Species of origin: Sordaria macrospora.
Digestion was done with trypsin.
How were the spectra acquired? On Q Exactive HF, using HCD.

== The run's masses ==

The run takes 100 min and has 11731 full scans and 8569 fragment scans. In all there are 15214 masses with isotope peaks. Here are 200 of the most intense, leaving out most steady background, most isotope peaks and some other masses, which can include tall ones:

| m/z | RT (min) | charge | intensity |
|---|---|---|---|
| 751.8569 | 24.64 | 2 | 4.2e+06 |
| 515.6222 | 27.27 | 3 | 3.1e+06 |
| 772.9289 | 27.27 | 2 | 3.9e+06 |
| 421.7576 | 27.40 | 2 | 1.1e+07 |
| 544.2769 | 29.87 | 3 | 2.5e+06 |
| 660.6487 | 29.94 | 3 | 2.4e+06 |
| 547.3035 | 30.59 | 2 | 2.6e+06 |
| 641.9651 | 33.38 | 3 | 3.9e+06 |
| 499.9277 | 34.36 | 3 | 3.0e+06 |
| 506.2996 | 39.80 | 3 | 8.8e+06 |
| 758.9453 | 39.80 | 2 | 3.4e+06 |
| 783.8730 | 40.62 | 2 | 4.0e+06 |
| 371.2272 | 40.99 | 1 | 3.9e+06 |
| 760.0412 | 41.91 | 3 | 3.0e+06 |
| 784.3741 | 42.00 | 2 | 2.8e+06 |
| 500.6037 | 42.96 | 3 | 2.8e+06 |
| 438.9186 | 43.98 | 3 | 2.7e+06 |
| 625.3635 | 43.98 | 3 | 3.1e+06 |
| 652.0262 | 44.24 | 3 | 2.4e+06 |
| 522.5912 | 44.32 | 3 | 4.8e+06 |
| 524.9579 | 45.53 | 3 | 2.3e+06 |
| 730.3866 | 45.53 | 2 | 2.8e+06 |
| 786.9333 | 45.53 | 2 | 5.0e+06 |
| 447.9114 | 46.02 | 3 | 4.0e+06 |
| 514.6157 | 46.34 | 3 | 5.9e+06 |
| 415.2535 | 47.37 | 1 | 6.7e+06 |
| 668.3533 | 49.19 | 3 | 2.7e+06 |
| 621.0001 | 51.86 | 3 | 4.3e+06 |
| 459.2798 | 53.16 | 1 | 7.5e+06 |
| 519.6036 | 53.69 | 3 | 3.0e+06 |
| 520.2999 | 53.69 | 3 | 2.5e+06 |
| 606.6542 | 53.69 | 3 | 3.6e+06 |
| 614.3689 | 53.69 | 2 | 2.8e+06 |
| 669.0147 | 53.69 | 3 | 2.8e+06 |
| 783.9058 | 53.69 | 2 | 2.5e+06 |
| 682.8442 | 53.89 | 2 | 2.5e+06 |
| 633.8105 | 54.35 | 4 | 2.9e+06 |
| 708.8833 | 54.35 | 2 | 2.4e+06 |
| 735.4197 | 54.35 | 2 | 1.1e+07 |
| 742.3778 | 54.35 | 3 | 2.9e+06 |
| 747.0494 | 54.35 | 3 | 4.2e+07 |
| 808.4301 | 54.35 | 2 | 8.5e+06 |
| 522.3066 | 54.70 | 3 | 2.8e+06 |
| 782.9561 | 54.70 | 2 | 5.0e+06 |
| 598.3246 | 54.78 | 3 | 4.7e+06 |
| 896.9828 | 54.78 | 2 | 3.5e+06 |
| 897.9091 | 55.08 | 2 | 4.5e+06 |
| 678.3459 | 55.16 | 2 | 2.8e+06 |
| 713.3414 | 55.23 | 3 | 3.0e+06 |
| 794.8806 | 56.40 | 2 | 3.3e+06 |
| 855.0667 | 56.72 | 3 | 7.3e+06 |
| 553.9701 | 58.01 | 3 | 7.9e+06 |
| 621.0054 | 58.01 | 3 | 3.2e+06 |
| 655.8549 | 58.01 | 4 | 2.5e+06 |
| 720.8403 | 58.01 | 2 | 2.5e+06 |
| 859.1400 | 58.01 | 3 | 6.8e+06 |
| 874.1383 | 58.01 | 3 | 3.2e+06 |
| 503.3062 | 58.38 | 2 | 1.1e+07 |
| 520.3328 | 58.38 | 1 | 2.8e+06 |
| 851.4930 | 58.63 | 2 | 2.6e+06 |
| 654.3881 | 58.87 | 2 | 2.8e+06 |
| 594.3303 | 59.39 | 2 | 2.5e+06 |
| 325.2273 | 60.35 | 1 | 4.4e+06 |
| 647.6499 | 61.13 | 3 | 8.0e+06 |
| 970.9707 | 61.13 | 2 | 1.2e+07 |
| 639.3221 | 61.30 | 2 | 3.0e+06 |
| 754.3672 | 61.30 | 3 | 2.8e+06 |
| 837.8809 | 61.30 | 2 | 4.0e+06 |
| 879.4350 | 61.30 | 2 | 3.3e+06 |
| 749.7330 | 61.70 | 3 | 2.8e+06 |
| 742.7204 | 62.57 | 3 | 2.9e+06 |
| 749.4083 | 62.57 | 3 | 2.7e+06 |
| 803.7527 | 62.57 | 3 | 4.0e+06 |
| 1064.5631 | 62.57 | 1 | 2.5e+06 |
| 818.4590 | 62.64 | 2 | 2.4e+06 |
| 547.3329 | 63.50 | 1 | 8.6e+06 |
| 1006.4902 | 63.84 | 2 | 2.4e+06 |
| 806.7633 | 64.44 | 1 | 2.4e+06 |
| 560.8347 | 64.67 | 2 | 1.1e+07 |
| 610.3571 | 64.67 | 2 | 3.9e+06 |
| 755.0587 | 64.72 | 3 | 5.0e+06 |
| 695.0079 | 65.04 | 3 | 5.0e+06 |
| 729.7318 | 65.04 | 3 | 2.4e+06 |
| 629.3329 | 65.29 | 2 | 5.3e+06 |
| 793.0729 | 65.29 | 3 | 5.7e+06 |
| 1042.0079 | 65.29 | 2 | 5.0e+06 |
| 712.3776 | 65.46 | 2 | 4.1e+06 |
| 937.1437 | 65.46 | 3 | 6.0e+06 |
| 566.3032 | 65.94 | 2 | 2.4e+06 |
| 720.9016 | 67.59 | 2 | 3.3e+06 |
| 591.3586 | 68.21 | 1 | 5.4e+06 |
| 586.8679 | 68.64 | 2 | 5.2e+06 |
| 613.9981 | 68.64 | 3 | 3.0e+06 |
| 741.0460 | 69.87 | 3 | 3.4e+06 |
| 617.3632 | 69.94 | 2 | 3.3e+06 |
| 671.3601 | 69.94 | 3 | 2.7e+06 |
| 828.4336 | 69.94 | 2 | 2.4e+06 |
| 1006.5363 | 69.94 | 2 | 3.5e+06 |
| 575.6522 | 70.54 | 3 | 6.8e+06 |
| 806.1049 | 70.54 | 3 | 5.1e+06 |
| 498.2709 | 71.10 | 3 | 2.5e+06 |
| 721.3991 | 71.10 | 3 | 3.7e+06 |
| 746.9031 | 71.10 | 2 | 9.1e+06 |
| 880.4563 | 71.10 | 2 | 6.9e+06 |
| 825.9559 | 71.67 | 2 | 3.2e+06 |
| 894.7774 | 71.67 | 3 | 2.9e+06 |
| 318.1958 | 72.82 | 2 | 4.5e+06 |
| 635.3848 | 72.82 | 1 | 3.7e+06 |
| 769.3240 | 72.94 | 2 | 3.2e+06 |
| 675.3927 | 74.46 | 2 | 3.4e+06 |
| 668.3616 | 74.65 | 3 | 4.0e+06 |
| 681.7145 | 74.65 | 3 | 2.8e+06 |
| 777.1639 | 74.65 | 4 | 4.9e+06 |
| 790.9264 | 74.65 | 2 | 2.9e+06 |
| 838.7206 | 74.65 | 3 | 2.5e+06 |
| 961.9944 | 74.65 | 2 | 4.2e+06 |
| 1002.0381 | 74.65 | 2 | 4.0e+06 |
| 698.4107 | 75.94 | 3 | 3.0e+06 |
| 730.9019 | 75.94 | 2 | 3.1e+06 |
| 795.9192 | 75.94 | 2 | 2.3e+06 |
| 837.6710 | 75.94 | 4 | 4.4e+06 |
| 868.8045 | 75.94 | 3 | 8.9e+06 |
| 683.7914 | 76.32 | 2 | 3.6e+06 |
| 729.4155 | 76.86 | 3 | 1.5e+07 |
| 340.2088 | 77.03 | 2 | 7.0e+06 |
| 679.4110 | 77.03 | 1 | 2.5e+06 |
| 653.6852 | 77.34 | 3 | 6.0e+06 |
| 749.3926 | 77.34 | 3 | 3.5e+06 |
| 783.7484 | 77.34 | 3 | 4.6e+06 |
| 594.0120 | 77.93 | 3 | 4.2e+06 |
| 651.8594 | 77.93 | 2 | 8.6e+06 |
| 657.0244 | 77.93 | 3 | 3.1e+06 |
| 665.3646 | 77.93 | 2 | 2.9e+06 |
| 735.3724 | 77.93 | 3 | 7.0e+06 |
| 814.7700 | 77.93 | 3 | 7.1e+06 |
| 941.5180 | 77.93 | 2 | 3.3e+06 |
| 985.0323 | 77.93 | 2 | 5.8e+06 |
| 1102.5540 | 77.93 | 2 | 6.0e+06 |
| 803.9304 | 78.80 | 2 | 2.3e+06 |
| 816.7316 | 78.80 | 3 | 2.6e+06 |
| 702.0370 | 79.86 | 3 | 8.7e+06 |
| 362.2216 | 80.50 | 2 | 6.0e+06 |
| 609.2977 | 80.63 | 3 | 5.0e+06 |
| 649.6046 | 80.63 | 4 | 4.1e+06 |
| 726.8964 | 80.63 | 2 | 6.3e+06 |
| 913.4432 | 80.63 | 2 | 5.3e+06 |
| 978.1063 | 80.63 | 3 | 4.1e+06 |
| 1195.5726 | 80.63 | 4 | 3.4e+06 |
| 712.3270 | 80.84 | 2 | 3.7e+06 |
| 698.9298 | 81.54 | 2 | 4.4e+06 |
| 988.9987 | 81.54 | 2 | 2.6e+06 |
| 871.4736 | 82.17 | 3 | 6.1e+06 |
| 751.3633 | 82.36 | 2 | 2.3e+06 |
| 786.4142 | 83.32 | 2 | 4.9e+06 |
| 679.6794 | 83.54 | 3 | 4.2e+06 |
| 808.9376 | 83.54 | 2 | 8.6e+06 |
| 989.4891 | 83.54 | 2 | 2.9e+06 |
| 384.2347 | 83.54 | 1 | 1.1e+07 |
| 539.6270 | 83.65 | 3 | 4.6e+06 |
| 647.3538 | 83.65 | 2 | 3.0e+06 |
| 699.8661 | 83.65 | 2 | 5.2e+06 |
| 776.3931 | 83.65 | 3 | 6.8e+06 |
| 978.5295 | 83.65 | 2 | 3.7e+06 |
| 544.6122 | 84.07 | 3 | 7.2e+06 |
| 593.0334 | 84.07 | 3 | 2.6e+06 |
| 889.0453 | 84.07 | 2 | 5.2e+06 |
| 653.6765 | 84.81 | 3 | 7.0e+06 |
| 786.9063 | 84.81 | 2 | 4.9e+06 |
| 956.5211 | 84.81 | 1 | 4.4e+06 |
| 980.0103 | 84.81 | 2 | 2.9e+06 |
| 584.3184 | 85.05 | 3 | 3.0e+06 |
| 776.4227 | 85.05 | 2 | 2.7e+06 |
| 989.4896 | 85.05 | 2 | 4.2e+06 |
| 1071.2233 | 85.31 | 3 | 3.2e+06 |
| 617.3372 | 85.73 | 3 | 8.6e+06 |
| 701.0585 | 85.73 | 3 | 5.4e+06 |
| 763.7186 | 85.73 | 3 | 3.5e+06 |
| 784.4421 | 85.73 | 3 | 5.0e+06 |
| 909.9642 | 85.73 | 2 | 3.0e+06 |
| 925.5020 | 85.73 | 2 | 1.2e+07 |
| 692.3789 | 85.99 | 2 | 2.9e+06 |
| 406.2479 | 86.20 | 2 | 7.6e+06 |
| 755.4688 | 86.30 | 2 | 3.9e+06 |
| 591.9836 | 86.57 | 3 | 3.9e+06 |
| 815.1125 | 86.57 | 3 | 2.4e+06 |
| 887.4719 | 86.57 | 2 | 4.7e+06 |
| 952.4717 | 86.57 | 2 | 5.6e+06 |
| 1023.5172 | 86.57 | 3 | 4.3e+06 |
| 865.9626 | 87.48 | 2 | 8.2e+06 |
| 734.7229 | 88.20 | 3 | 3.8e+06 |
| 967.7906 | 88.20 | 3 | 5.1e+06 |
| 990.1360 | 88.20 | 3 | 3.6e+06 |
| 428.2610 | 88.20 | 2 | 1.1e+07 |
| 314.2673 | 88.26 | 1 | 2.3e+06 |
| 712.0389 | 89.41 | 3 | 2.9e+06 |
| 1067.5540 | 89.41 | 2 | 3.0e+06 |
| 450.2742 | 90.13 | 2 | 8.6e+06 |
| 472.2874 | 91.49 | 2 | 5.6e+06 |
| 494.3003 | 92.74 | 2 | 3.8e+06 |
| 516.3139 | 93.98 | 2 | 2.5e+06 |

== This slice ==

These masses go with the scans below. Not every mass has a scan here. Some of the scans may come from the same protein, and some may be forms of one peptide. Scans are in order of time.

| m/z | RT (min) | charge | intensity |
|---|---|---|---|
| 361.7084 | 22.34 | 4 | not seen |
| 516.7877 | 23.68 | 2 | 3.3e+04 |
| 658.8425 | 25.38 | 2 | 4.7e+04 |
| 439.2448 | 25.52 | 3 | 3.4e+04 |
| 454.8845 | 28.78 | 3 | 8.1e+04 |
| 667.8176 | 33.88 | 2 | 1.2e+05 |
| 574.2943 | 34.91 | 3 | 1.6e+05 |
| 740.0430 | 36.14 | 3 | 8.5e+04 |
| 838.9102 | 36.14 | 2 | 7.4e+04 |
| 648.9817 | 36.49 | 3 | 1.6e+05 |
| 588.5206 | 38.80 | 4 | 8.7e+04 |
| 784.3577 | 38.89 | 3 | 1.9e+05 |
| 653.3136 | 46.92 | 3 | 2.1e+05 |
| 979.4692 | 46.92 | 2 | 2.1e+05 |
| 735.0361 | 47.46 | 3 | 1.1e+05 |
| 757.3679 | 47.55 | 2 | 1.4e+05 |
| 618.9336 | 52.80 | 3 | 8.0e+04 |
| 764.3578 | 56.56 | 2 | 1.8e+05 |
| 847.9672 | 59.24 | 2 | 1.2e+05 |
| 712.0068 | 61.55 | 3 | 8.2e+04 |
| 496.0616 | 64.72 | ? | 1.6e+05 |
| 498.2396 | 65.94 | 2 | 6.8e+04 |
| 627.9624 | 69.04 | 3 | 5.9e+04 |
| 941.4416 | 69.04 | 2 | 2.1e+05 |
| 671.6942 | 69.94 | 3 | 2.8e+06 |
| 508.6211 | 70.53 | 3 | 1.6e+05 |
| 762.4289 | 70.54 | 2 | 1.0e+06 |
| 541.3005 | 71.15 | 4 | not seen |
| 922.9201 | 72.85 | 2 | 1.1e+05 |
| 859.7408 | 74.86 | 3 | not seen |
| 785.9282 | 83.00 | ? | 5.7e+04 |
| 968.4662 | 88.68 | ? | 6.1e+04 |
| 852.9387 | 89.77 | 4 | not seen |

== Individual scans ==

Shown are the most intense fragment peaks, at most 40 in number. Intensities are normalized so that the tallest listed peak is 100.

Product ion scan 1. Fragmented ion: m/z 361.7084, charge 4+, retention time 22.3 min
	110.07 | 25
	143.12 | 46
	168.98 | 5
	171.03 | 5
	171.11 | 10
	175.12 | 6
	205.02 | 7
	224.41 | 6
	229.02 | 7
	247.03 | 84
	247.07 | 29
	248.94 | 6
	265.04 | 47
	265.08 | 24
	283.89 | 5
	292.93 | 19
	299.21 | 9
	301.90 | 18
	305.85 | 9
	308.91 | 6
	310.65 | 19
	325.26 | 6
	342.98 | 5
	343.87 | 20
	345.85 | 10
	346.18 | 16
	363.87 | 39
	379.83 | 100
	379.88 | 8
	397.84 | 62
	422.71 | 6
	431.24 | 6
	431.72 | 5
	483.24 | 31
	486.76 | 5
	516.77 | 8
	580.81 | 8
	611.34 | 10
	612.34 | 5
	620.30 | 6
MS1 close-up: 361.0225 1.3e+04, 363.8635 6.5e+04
Labelled peaks: 175.12 = y1, 346.18 = y3, 483.24 = y4, 620.30 = y5, 310.65 = y5++, 431.72 = y7++, 516.77 = y9++, 299.21 = b3, 422.71 = y7-H2O++, 110.07 = immonium H
Rank 1: KGIIGLEIHHGNR, probability 99%

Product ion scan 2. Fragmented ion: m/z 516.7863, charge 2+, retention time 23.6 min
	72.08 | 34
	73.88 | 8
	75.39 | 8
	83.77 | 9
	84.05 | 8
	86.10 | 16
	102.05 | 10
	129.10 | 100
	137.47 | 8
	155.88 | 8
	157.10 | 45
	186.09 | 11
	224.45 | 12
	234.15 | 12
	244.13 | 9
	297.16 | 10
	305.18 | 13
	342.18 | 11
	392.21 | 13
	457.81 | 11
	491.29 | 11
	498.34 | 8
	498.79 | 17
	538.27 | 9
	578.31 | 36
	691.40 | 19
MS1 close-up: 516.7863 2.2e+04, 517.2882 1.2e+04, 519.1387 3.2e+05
Labelled peaks: 234.15 = y2, 305.18 = y3, 392.21 = y4, 491.29 = y5, 578.31 = y6, 691.40 = y7, 157.10 = b2, 342.18 = b4, 129.10 = a2, 186.09 = int. AN, 72.08 = immonium V, 86.10 = immonium L/I
Rank 1: GVANLSVSASK, probability 99%

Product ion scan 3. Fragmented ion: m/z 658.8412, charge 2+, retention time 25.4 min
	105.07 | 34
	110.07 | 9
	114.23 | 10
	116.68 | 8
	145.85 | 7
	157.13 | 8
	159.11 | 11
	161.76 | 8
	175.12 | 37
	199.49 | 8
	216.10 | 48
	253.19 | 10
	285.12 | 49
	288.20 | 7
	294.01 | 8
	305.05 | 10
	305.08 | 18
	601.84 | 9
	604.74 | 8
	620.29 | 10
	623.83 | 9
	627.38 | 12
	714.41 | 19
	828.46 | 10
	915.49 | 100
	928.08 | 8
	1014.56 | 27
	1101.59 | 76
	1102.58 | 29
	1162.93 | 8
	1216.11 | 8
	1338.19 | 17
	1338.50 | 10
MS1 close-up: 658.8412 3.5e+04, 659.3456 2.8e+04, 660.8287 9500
Labelled peaks: 175.12 = y1, 288.20 = y2, 627.38 = y5, 714.41 = y6, 828.46 = y7, 915.49 = y8, 1014.56 = y9, 1101.59 = y10, 216.10 = b2, 285.12 = b3-H2O
Rank 1: SQSVSNSPEIIR, probability 99%

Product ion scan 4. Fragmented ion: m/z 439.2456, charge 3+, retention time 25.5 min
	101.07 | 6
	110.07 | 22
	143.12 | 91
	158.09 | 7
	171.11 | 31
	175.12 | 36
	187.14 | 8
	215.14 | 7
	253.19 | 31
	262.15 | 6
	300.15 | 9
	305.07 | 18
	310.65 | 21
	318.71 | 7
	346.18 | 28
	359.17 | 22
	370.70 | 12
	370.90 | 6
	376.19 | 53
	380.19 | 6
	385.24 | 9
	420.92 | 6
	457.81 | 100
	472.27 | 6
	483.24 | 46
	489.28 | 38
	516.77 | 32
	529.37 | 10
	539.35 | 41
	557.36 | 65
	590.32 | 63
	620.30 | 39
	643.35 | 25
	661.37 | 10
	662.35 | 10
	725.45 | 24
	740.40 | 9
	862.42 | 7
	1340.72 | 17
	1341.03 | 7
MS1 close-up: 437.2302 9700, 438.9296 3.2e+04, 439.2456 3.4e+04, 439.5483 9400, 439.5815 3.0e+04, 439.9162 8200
Against scan 1, this peptide measures about 128.09 Da lighter. The peaks in common include that scan's y1, y3, y4, y5, y5++ and y9++. Shifted by that mass: scan 1's b3 to 171.11 (b2 here).
Labelled peaks: 175.12 = y1, 346.18 = y3, 483.24 = y4, 620.30 = y5, 310.65 = y5++, 862.42 = y7, 516.77 = y9++, 171.11 = b2, 158.09 = y1-NH3, 143.12 = a2, 300.15 = int. GLE, 380.19 = int. EIH, 110.07 = immonium H
Rank 1: GIIGLEIHHGNR, probability 99%

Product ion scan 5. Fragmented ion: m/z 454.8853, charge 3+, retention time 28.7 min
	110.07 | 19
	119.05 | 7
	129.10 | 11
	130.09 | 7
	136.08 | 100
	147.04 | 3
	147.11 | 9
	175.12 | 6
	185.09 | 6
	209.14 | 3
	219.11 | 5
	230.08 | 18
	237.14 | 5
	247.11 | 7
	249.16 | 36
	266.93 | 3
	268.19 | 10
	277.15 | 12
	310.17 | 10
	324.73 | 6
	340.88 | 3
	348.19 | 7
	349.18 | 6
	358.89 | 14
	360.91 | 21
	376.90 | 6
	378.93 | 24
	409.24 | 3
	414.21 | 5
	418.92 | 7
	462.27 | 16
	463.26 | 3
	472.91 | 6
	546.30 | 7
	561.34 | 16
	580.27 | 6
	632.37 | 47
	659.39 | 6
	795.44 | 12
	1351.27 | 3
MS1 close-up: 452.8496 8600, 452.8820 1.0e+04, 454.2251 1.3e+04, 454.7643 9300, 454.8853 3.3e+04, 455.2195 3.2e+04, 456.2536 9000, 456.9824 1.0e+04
Labelled peaks: 147.11 = y1, 310.17 = y2, 409.24 = y3, 546.30 = y4, 659.39 = y5, 129.10 = y1-H2O, 130.09 = y1-NH3, 247.11 = b2-CH4SO, 414.21 = int. YLH, 110.07 = immonium H, 136.08 = immonium Y
Rank 1: YM[Oxidation]ETYLHVYK, probability 99%

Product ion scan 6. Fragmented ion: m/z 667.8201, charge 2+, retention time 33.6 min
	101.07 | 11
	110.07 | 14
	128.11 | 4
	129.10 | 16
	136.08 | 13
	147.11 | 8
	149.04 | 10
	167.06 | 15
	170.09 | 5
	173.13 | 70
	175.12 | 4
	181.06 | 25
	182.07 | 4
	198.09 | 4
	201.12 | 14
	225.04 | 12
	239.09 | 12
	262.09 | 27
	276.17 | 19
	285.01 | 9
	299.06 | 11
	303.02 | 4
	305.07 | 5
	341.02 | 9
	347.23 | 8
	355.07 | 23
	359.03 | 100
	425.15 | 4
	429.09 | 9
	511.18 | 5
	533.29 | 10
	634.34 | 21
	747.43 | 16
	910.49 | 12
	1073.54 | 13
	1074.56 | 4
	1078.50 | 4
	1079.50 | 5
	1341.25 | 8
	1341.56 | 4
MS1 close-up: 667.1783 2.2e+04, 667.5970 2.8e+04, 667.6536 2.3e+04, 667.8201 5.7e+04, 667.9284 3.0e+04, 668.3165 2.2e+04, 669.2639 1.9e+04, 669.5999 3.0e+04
Labelled peaks: 147.11 = y1, 347.23 = y3, 533.29 = y5, 634.34 = y6, 747.43 = y7, 910.49 = y8, 1073.54 = y9, 262.09 = b2, 425.15 = b3, 129.10 = y1-H2O, 198.09 = b2-CH4SO, 136.08 = immonium Y
Rank 1: NM[Oxidation]YYITGESIK, probability 99%

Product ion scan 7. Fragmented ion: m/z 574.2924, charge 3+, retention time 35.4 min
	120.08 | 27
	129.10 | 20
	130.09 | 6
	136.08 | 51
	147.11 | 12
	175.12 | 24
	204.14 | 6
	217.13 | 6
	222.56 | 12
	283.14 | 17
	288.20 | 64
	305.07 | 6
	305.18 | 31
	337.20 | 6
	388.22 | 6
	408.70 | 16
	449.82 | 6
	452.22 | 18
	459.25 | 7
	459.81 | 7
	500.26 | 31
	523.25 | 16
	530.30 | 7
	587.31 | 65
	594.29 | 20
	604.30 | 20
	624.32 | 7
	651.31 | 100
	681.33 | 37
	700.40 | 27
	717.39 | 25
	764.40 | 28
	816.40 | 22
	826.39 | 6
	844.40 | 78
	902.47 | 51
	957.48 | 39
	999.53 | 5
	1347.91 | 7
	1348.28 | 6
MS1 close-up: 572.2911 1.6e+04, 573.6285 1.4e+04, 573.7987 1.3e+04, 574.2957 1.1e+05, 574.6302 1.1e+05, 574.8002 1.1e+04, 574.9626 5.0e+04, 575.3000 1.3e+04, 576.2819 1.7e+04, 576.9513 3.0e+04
Labelled peaks: 147.11 = y1, 204.14 = y2, 305.18 = y3, 523.25 = y5, 594.29 = y6, 651.31 = y7, 764.40 = y8, 624.32 = b7, 681.33 = b8, 844.40 = b9, 957.48 = b10, 130.09 = y1-NH3, 388.22 = y4-CH4SO, 530.30 = y6-CH4SO, 587.31 = y7-CH4SO, 700.40 = y8-CH4SO, 826.39 = b9-H2O, 129.10 = a2, 816.40 = a9, 136.08 = immonium Y
Rank 1: GVAHSTAGYLLGAAM[Oxidation]TGK, probability 99%

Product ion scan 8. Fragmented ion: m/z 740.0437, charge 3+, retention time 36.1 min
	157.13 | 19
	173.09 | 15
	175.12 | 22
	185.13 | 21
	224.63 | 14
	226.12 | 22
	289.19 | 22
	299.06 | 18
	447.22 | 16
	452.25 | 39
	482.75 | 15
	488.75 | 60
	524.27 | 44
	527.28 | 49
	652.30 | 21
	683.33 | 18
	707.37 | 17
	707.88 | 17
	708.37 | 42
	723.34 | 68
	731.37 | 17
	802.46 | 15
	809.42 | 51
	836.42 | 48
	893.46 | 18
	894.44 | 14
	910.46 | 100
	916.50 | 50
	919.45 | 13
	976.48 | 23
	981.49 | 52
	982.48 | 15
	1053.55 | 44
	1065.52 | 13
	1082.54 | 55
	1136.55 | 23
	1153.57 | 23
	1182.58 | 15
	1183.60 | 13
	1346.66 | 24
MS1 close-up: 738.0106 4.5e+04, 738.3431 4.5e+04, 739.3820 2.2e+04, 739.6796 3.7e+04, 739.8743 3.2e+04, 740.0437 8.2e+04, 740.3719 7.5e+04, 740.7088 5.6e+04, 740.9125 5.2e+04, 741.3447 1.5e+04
Labelled peaks: 289.19 = y3, 452.25 = y4, 708.37 = y7, 809.42 = y8, 910.46 = y9, 981.49 = y10, 1082.54 = y11, 1153.57 = y12, 652.30 = b7, 723.34 = b8, 836.42 = b9, 893.46 = b10, 447.22 = b10++, 1065.52 = b12, 1136.55 = b13, 683.33 = y15-NH3++, 976.48 = b11-H2O, 488.75 = b11-H2O++, 524.27 = b12-H2O++, 157.13 = int. AL-CO, 173.09 = int. TA, 185.13 = int. AL
Rank 1: IGHSAGEALGTAATATTNAAYAAK, probability 99%

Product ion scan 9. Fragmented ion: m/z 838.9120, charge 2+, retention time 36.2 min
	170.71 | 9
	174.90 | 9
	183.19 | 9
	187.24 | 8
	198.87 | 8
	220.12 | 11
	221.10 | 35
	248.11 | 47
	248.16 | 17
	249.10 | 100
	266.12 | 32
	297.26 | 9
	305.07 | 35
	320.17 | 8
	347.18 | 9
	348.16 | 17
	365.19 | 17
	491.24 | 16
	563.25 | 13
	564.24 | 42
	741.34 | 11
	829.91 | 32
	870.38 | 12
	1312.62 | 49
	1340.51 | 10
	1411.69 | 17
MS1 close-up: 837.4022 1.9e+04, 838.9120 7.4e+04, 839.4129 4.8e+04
Labelled peaks: 248.16 = y2, 491.24 = y4, 741.34 = y6, 870.38 = y7, 1312.62 = y11, 1411.69 = y12, 266.12 = b2, 365.19 = b3, 248.11 = b2-H2O, 249.10 = b2-NH3, 347.18 = b3-H2O, 348.16 = b3-NH3, 563.25 = b5-H2O, 564.24 = b5-NH3, 829.91 = p-H2O++
Rank 1: QHVTDLLEYSNETK, probability 90%

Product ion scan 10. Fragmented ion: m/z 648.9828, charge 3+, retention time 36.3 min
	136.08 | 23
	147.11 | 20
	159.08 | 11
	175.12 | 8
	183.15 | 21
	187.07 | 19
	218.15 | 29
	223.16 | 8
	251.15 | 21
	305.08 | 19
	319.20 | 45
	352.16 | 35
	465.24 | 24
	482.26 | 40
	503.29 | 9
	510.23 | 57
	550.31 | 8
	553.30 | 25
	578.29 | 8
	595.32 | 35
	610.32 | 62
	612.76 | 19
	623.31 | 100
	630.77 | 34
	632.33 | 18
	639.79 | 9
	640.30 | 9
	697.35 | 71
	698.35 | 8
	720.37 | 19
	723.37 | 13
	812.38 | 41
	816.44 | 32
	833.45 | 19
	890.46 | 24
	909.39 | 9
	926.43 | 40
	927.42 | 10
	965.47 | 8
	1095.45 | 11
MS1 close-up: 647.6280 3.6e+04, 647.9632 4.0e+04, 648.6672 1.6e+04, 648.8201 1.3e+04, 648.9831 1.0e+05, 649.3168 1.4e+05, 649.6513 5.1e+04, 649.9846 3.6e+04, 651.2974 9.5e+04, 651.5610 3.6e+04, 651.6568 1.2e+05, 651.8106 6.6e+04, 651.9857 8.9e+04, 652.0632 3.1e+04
Labelled peaks: 147.11 = y1, 218.15 = y2, 319.20 = y3, 482.26 = y4, 553.30 = y5, 610.32 = y6, 697.35 = y7, 812.38 = y8, 926.43 = y9, 159.08 = b2, 510.23 = b5, 623.31 = b6, 720.37 = b7, 833.45 = b8, 890.46 = b9, 909.39 = y9-NH3, 1095.45 = y11-NH3, 595.32 = a6, 187.07 = int. GE, 223.16 = int. HI-CO, 251.15 = int. HI, 352.16 = int. DVH, 465.24 = int. DVHI, 136.08 = immonium Y
Rank 1: GTDVHIPLGENDSGAYTAK, probability 99%

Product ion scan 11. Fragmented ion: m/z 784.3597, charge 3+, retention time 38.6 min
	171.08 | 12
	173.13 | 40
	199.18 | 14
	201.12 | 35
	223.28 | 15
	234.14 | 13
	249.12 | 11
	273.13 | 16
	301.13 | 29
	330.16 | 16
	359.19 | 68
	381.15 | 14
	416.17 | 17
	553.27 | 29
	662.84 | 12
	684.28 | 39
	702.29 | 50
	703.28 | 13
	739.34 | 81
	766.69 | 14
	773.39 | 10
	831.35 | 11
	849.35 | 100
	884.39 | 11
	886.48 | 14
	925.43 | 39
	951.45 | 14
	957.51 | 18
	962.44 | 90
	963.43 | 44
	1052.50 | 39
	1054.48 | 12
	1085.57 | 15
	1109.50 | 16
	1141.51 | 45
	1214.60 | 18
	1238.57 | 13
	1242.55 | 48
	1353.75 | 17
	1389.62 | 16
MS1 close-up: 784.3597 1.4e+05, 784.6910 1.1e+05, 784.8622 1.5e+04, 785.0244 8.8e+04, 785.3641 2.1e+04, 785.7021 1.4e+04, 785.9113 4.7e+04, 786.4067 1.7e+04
Labelled peaks: 359.19 = y3, 553.27 = y5, 739.34 = y7, 925.43 = y9, 1054.48 = y10, 1141.51 = y11, 1242.55 = y12, 1389.62 = y13, 301.13 = b2, 702.29 = b6, 849.35 = b7, 962.44 = b8, 1109.50 = b9, 684.28 = b6-H2O, 831.35 = b7-H2O, 416.17 = b7-H2O++, 273.13 = a2, 249.12 = int. TF, 381.15 = int. GEGH
Rank 1: HYNEGTFLFTSESVGEGHPDK, probability 99%
Probably co-isolated: LLQEQALQQAEAAR, charge 2, m/z 784.93; its peaks: 773.39 = y7, 957.51 = y9, 1085.57 = y10, 1214.60 = y11

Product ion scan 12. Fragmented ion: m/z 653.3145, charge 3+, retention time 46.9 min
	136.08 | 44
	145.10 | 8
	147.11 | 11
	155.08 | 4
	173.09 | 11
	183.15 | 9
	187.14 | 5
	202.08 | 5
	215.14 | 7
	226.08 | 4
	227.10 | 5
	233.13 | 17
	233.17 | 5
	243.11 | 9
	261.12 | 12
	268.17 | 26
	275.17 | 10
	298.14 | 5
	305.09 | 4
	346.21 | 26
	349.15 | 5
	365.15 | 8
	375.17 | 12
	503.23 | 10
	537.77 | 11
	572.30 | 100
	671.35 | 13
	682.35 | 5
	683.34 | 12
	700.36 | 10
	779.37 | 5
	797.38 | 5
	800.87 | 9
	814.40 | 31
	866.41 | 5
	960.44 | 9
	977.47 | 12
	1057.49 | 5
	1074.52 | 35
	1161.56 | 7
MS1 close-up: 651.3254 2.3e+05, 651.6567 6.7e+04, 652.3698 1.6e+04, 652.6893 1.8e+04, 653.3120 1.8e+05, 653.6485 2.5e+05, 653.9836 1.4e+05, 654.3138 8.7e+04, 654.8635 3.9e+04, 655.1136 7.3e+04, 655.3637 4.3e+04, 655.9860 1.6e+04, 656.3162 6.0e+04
Labelled peaks: 147.11 = y1, 275.17 = y3, 346.21 = y4, 572.30 = y6, 700.36 = y7, 814.40 = y8, 977.47 = y9, 1074.52 = y10, 537.77 = y10++, 1161.56 = y11, 173.09 = b2, 797.38 = b7, 682.35 = y7-H2O, 683.34 = y7-NH3, 960.44 = y9-NH3, 1057.49 = y10-NH3, 155.08 = b2-H2O, 268.17 = b3-H2O, 779.37 = b7-H2O, 866.41 = b8-H2O, 145.10 = a2, 187.14 = int. TI-CO, 202.08 = int. SN, 215.14 = int. TI, 227.10 = int. PE, 233.13 = int. PY-CO, 243.11 = int. NQ, 261.12 = int. PY, 298.14 = int. PEA, 349.15 = int. FSN, 365.15 = int. SNY, 375.17 = int. PYN, 503.23 = int. PYNQ, 136.08 = immonium Y
Rank 1: ATIFSNYSPYNQPEAGAK, probability 99%

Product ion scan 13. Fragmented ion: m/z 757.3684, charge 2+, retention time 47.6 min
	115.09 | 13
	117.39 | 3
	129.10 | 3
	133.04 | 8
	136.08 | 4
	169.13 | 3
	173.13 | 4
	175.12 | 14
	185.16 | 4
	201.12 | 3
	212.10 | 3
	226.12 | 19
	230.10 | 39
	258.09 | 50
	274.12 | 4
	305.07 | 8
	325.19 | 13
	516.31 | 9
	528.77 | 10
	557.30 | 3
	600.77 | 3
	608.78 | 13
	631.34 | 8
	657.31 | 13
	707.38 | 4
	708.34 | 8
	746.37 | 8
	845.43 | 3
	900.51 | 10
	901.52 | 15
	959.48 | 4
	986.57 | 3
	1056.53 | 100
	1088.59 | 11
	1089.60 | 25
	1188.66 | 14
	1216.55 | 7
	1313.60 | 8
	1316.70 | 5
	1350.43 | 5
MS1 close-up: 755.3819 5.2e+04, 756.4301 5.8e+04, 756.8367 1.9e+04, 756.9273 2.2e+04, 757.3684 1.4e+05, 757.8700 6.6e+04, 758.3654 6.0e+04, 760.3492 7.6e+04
Labelled peaks: 175.12 = y1, 516.31 = y4, 631.34 = y5, 746.37 = y6, 845.43 = y7, 959.48 = y8, 1056.53 = y9, 528.77 = y9++, 1216.55 = y10, 608.78 = y10++, 1313.60 = y11, 657.31 = y11++, 201.12 = b2, 173.13 = a2, 212.10 = int. PN, 230.10 = int. PC[Carbamidomethyl]-CO, 258.09 = int. PC[Carbamidomethyl], 133.04 = immonium C(cam)
Rank 1: LSPC[Carbamidomethyl]PNVDDVLER, probability 99%

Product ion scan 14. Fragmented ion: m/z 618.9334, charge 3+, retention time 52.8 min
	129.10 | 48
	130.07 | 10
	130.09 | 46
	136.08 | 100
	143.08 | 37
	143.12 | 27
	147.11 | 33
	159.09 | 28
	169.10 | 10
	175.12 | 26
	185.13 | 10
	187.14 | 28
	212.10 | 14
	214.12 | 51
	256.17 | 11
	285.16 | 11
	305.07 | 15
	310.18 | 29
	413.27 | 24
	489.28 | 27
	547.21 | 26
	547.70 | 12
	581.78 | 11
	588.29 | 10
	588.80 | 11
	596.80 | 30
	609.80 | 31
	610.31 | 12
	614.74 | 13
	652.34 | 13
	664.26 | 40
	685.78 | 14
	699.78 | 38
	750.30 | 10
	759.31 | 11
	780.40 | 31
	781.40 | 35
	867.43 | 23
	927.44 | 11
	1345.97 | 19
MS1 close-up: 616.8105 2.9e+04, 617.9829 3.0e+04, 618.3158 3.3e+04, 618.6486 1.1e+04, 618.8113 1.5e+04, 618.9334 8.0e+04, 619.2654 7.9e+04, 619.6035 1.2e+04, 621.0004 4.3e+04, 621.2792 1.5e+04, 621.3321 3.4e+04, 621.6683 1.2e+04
Labelled peaks: 147.11 = y1, 310.18 = y2, 212.10 = b2, 129.10 = y1-H2O, 130.09 = y1-NH3, 136.08 = immonium Y
Rank 1: NPQDITQEEYAAFYK plus a calcium ion in place of two protons (+37.947 Da), site not determined, probability 40%; alternatively none of these, probability 60%

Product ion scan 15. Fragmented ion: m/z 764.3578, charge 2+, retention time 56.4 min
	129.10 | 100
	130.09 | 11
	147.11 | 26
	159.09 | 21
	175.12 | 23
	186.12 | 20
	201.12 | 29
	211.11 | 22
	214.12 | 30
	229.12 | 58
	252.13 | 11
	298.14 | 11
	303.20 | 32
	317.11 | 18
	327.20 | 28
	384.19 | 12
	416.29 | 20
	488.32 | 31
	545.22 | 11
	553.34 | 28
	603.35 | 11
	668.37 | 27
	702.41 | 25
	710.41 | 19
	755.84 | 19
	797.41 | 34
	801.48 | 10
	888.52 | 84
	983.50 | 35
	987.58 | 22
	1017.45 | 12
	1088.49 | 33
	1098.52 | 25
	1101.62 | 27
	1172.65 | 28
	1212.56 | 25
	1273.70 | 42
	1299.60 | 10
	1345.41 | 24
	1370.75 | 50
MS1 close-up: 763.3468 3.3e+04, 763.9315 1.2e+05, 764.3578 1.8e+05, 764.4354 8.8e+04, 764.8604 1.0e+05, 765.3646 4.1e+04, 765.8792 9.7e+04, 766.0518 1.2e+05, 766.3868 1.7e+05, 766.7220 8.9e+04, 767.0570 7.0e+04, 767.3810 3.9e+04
Labelled peaks: 147.11 = y1, 303.20 = y3, 416.29 = y4, 553.34 = y5, 668.37 = y6, 797.41 = y7, 983.50 = y8, 1098.52 = y9, 1212.56 = y10, 1299.60 = y11, 229.12 = b2, 545.22 = b5, 129.10 = y1-H2O, 130.09 = y1-NH3, 211.11 = b2-H2O, 298.14 = b3-H2O, 201.12 = a2, 755.84 = p-NH3++, 159.09 = immonium W
Rank 1: [Formyl]-SLSNDWEDHLGVK, probability 70%; alternatively S[Formyl]LSNDWEDHLGVK, probability 15%
Localization is not certain.

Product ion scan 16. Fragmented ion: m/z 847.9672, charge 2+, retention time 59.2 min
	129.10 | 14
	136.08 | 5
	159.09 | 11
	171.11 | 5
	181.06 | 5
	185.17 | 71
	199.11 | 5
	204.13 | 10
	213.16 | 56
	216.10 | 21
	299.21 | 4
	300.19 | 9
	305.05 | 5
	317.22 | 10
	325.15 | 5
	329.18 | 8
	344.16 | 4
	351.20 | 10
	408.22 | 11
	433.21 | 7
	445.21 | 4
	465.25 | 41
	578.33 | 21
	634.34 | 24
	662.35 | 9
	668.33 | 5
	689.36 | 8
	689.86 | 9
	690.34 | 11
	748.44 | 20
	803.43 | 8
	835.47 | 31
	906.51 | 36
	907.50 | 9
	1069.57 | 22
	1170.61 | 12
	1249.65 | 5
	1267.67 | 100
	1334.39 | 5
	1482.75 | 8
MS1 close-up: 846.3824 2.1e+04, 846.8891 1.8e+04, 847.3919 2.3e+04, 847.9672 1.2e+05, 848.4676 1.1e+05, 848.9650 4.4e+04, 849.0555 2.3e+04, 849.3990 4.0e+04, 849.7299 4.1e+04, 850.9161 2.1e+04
Labelled peaks: 204.13 = y2, 351.20 = y3, 408.22 = y4, 465.25 = y5, 578.33 = y6, 748.44 = y8, 835.47 = y9, 906.51 = y10, 1069.57 = y11, 1170.61 = y12, 1267.67 = y13, 634.34 = y13++, 1482.75 = y15, 213.16 = b2, 300.19 = b3, 129.10 = y1-H2O, 1249.65 = y13-H2O, 689.36 = y14-H2O++, 689.86 = y14-NH3++, 185.17 = a2, 171.11 = int. GL, 199.11 = int. PT, 216.10 = int. SQ, 329.18 = int. ASGL, 433.21 = int. PTYA, 136.08 = immonium Y
Rank 1: LVSQPTYASGLIGGFGK, probability 90%

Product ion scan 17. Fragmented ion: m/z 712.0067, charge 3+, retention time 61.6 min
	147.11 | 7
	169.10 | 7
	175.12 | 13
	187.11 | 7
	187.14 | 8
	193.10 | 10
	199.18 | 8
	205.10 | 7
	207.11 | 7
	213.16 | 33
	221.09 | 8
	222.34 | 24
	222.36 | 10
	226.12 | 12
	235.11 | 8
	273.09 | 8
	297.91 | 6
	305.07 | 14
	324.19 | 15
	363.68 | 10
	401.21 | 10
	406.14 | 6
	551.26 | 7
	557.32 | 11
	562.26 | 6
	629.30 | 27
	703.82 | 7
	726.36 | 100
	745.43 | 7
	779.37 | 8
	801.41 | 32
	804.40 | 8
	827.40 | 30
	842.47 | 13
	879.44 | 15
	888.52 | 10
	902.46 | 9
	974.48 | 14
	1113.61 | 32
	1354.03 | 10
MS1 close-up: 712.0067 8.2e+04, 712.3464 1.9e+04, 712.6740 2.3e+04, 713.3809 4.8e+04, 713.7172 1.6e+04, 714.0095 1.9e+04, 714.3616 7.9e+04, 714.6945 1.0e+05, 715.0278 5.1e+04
Labelled peaks: 175.12 = y1, 629.30 = y5, 726.36 = y6, 363.68 = y6++, 827.40 = y7, 974.48 = y8, 221.09 = b2, 562.26 = b5, 193.10 = a2
Rank 1: GYLNNPAANASSFTPSGYFR, probability 90%

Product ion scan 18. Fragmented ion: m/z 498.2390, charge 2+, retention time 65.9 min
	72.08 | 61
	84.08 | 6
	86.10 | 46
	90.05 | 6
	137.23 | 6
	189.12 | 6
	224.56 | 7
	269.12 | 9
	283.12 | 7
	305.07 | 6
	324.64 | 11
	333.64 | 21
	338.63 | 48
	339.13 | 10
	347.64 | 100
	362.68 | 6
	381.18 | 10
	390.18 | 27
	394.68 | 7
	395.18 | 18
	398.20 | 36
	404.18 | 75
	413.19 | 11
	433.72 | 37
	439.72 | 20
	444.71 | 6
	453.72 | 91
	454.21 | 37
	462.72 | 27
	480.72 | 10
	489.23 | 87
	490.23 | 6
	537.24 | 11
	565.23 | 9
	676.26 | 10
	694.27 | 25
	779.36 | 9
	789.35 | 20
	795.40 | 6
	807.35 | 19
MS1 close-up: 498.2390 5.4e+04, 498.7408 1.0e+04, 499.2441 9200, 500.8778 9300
Labelled peaks: nothing assigned
Rank 1: not identified

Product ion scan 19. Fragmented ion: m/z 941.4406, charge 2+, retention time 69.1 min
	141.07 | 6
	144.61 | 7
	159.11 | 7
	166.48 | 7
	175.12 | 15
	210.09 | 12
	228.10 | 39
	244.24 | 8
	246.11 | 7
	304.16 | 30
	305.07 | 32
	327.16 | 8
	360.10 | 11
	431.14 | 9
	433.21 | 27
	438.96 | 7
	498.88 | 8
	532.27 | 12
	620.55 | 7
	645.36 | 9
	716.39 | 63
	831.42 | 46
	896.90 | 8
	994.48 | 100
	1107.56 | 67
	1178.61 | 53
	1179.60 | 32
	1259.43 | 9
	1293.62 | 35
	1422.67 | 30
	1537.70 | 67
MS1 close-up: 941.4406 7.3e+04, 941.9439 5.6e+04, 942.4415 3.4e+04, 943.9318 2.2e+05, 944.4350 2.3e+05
Labelled peaks: 175.12 = y1, 304.16 = y2, 433.21 = y3, 532.27 = y4, 645.36 = y5, 716.39 = y6, 831.42 = y7, 994.48 = y8, 1107.56 = y9, 1178.61 = y10, 1293.62 = y11, 1422.67 = y12, 1537.70 = y13, 246.11 = b3, 141.07 = b2-H2O, 228.10 = b3-H2O, 327.16 = b4-H2O, 360.10 = int. DED, 431.14 = int. DEDA
Rank 1: GTSVDEDALYDALVEER, probability 99%

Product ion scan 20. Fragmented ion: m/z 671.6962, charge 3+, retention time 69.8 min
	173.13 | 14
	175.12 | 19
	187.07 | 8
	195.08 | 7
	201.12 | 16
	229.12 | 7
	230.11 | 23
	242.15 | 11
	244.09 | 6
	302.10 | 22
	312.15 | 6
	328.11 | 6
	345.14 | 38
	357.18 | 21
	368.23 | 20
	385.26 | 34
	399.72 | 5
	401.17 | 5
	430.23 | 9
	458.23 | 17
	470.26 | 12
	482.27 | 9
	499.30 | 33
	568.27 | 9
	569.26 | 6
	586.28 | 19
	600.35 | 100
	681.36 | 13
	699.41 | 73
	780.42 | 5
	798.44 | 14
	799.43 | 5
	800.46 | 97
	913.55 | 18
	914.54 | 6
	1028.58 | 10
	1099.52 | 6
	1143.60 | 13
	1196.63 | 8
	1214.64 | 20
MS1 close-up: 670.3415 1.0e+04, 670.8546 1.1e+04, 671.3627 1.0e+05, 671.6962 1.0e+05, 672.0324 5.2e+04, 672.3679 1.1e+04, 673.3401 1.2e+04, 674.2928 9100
Labelled peaks: 175.12 = y1, 385.26 = y3, 499.30 = y4, 600.35 = y5, 699.41 = y6, 800.46 = y7, 913.55 = y8, 1028.58 = y9, 1143.60 = y10, 1214.64 = y11, 230.11 = b2, 345.14 = b3, 458.23 = b4, 586.28 = b5, 798.44 = b7, 1099.52 = b10, 368.23 = y3-NH3, 482.27 = y4-NH3, 1196.63 = y11-H2O, 328.11 = b3-NH3, 568.27 = b5-H2O, 569.26 = b5-NH3, 681.36 = b6-H2O, 780.42 = b7-H2O, 430.23 = a4, 173.13 = int. TV-CO, 187.07 = int. AD, 201.12 = int. TV, 229.12 = int. DI, 242.15 = int. IQ, 244.09 = int. QD, 302.10 = int. ADD, 357.18 = int. QDI, 401.17 = int. VADD, 470.26 = int. DIQL
Rank 1: TQDIQLVADDLTVTNPIR with an M+1 precursor, probability 90%

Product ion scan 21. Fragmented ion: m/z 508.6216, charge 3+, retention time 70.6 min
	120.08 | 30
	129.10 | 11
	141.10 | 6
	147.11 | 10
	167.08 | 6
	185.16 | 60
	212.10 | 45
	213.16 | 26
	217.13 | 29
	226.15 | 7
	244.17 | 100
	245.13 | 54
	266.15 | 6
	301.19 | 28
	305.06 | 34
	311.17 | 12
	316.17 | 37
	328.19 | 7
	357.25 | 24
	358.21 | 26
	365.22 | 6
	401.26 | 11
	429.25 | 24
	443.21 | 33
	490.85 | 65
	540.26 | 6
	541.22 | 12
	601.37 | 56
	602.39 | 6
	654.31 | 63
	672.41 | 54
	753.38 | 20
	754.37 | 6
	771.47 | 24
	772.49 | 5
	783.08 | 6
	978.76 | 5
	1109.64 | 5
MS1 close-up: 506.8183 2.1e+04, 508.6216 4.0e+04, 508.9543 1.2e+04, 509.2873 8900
Labelled peaks: 147.11 = y1, 244.17 = y2, 357.25 = y3, 601.37 = y5, 301.19 = y5++, 672.41 = y6, 771.47 = y7, 213.16 = b2, 328.19 = b3, 443.21 = b4, 540.26 = b5, 654.31 = b6, 753.38 = b7, 129.10 = y1-H2O, 226.15 = y2-H2O, 185.16 = a2, 212.10 = int. PN, 217.13 = int. PF-CO, 245.13 = int. PF, 311.17 = int. PNV, 316.17 = int. APF, 358.21 = int. PFL, 429.25 = int. APFL, 120.08 = immonium F
Rank 1: LVDDPNVVAPFLPK, probability 99%

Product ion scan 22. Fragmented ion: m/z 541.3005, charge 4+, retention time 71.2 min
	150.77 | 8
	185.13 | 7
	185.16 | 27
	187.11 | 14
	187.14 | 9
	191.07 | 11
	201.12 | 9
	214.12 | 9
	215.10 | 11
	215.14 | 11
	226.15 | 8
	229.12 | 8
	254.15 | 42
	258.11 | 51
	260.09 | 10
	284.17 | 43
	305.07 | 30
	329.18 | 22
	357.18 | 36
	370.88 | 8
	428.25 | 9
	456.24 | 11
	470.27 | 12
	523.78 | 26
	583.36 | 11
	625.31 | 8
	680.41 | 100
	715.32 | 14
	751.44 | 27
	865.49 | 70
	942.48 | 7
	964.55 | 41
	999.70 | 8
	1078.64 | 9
Labelled peaks: 284.17 = y2, 470.27 = y4, 583.36 = y5, 680.41 = y6, 751.44 = y7, 865.49 = y8, 964.55 = y9, 258.11 = b3, 357.18 = b4, 456.24 = b5, 715.32 = b8, 428.25 = a5, 187.11 = int. SV, 187.14 = int. TL-CO, 201.12 = int. LS, 214.12 = int. VN, 215.10 = int. DV, 215.14 = int. TL, 260.09 = int. GSD
Rank 1: AADVVGSDLVGTLVNAPLSVHK, probability 99%

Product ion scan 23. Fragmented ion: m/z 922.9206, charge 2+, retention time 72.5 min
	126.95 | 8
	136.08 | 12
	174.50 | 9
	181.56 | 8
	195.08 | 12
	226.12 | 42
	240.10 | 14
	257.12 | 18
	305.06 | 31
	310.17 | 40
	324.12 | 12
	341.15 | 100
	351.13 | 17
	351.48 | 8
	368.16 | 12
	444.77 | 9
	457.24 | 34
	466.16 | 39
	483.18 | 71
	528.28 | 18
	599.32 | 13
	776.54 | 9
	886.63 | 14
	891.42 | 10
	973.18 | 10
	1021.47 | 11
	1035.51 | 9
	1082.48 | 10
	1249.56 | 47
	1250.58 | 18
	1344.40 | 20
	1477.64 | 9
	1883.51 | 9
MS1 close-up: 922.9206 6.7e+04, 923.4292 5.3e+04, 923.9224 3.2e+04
Labelled peaks: 310.17 = y2, 457.24 = y3, 528.28 = y4, 599.32 = y5, 891.42 = y7, 1249.56 = y10, 240.10 = b2, 368.16 = b3, 483.18 = b4, 351.13 = b3-NH3, 466.16 = b4-NH3, 226.12 = int. PQ, 341.15 = int. PQD, 136.08 = immonium Y
Rank 1: [Formyl]-NPQDITQEEYAAFYK, probability 65%; alternatively none of these, probability 35%

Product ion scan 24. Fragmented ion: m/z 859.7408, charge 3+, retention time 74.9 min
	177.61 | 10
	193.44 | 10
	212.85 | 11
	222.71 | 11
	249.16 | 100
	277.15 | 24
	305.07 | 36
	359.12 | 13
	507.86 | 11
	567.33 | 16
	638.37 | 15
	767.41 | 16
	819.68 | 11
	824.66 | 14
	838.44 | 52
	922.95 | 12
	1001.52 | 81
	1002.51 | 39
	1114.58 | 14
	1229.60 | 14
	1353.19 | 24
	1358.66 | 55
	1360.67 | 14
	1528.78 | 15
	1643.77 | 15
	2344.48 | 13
Labelled peaks: 567.33 = y5, 638.37 = y6, 767.41 = y7, 838.44 = y8, 1001.52 = y9, 1114.58 = y10, 1229.60 = y11, 1358.66 = y12, 1528.78 = y14, 1643.77 = y15, 277.15 = b2, 249.16 = a2, 359.12 = int. END
Rank 1: YIENDVEADGLEDLYAEAHAAIR, probability 90%

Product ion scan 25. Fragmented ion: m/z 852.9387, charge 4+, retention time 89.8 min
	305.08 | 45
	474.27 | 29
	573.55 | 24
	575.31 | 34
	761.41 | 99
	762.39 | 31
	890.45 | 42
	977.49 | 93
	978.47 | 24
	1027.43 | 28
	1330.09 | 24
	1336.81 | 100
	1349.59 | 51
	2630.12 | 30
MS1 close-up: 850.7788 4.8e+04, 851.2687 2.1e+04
Labelled peaks: 474.27 = y4, 575.31 = y5, 761.41 = y7, 890.45 = y8, 977.49 = y9
Rank 1: ATESSIWAEAVKPYLTVIVGDAESESVTDALR with an M+1 precursor, probability 60%; alternatively none of these, probability 40%

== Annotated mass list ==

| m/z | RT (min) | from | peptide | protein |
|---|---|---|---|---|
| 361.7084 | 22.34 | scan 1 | KGIIGLEIHHGNR | Large ribosomal subunit protein uL6 alpha-beta domain-containing protein (A0A8S9A2S4) |
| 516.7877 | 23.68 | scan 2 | GVANLSVSASK | leucine--tRNA ligase (A0A8S8ZKG9) |
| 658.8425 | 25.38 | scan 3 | SQSVSNSPEIIR | Acetyl-CoA hydrolase (A0A8S8ZFY2) |
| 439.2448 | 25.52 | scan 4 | GIIGLEIHHGNR | Large ribosomal subunit protein uL6 alpha-beta domain-containing protein (A0A8S9A2S4) |
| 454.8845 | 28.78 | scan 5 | YM[Oxidation]ETYLHVYK | Acetyl-coenzyme A synthetase (A0A8S8ZCQ0) |
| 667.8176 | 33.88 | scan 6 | NM[Oxidation]YYITGESIK | Histidine kinase/HSP90-like ATPase domain-containing protein (A0A8S8ZWW4) |
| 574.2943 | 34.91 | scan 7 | GVAHSTAGYLLGAAM[Oxidation]TGK | Acetyl-coenzyme A synthetase (A0A8S8ZCQ0) |
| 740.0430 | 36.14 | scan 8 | IGHSAGEALGTAATATTNAAYAAK | Uncharacterized protein (A0A8S8ZWH9) |
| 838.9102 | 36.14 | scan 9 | QHVTDLLEYSNETK | Ribosomal protein (A0A8S8ZX73) |
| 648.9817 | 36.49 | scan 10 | GTDVHIPLGENDSGAYTAK | Branched-chain-amino-acid aminotransferase (A0A8S8ZEV9) |
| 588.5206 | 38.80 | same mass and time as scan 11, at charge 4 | HYNEGTFLFTSESVGEGHPDK | S-adenosylmethionine synthase (A0A8S8ZY57) |
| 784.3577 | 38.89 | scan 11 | HYNEGTFLFTSESVGEGHPDK | S-adenosylmethionine synthase (A0A8S8ZY57) |
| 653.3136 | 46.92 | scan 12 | ATIFSNYSPYNQPEAGAK | Amine oxidase domain-containing protein (A0A8S8ZV60) |
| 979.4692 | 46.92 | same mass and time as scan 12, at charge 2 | ATIFSNYSPYNQPEAGAK | Amine oxidase domain-containing protein (A0A8S8ZV60) |
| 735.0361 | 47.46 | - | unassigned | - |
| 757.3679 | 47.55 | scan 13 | LSPC[Carbamidomethyl]PNVDDVLER | Uncharacterized protein (A0A8S8ZY91) |
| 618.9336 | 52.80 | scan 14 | NPQDITQEEYAAFYK and a calcium ion in place of two protons (+37.947 Da), position not fixed by the fragments (only a guess) | Histidine kinase/HSP90-like ATPase domain-containing protein (A0A8S8ZWW4), if the peptide is right |
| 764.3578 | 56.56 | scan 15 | [Formyl]-SLSNDWEDHLGVK (site uncertain) | Histidine kinase/HSP90-like ATPase domain-containing protein (A0A8S8ZWW4) |
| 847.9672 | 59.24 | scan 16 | LVSQPTYASGLIGGFGK | Mitochondrial phosphate carrier protein (A0A8S8ZS97) |
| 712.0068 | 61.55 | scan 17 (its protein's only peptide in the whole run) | GYLNNPAANASSFTPSGYFR | Peroxisomal-coenzyme A synthetase (A0A8S9A068) (rests on one peptide) |
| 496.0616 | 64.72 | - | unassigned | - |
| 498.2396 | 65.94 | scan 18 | unassigned | - |
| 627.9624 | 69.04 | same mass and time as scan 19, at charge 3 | GTSVDEDALYDALVEER | D-isomer specific 2-hydroxyacid dehydrogenase NAD-binding domain-containing protein (A0A8S8ZUD4) |
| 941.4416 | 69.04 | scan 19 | GTSVDEDALYDALVEER | D-isomer specific 2-hydroxyacid dehydrogenase NAD-binding domain-containing protein (A0A8S8ZUD4) |
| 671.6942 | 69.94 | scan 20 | TQDIQLVADDLTVTNPIR with an M+1 precursor | Enolase (A0A8S8ZQ61) |
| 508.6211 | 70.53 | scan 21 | LVDDPNVVAPFLPK | Elongation factor 3 (A0A8S8ZNZ7) |
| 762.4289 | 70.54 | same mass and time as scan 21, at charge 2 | LVDDPNVVAPFLPK | Elongation factor 3 (A0A8S8ZNZ7) |
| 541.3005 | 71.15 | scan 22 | AADVVGSDLVGTLVNAPLSVHK | leucine--tRNA ligase (A0A8S8ZKG9) |
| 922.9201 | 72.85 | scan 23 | [Formyl]-NPQDITQEEYAAFYK (uncertain) | Histidine kinase/HSP90-like ATPase domain-containing protein (A0A8S8ZWW4), if the peptide is right |
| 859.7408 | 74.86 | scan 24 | YIENDVEADGLEDLYAEAHAAIR | Large ribosomal subunit protein uL18 C-terminal eukaryotes domain-containing protein (A0A8S8ZYM3) |
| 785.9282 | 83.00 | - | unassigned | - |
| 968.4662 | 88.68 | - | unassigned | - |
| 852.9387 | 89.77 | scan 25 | ATESSIWAEAVKPYLTVIVGDAESESVTDALR with an M+1 precursor (uncertain) | Elongation factor 3 (A0A8S8ZNZ7), if the peptide is right |

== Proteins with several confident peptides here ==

- Scans 1 and 4: 2 peptides of Large ribosomal subunit protein uL6 alpha-beta domain-containing protein (SMACR_04274, A0A8S9A2S4). These scans cover residues 50-62 of its 193 residues.
- Scans 2 and 22: 2 peptides of leucine--tRNA ligase (SMACR_08166, A0A8S8ZKG9). These scans cover residues 10-20 and 391-412 of its 1125 residues.
- Scans 5 and 7: 2 peptides of Acetyl-coenzyme A synthetase (SMACR_04207, A0A8S8ZCQ0). These scans cover residues 289-306 and 501-510 of its 667 residues.
- Scans 6 and 15: 2 peptides of Histidine kinase/HSP90-like ATPase domain-containing protein (SMACR_04445, A0A8S8ZWW4). These scans cover residues 294-306 and 469-479 of its 708 residues. Scans 14 and 23 may belong here too.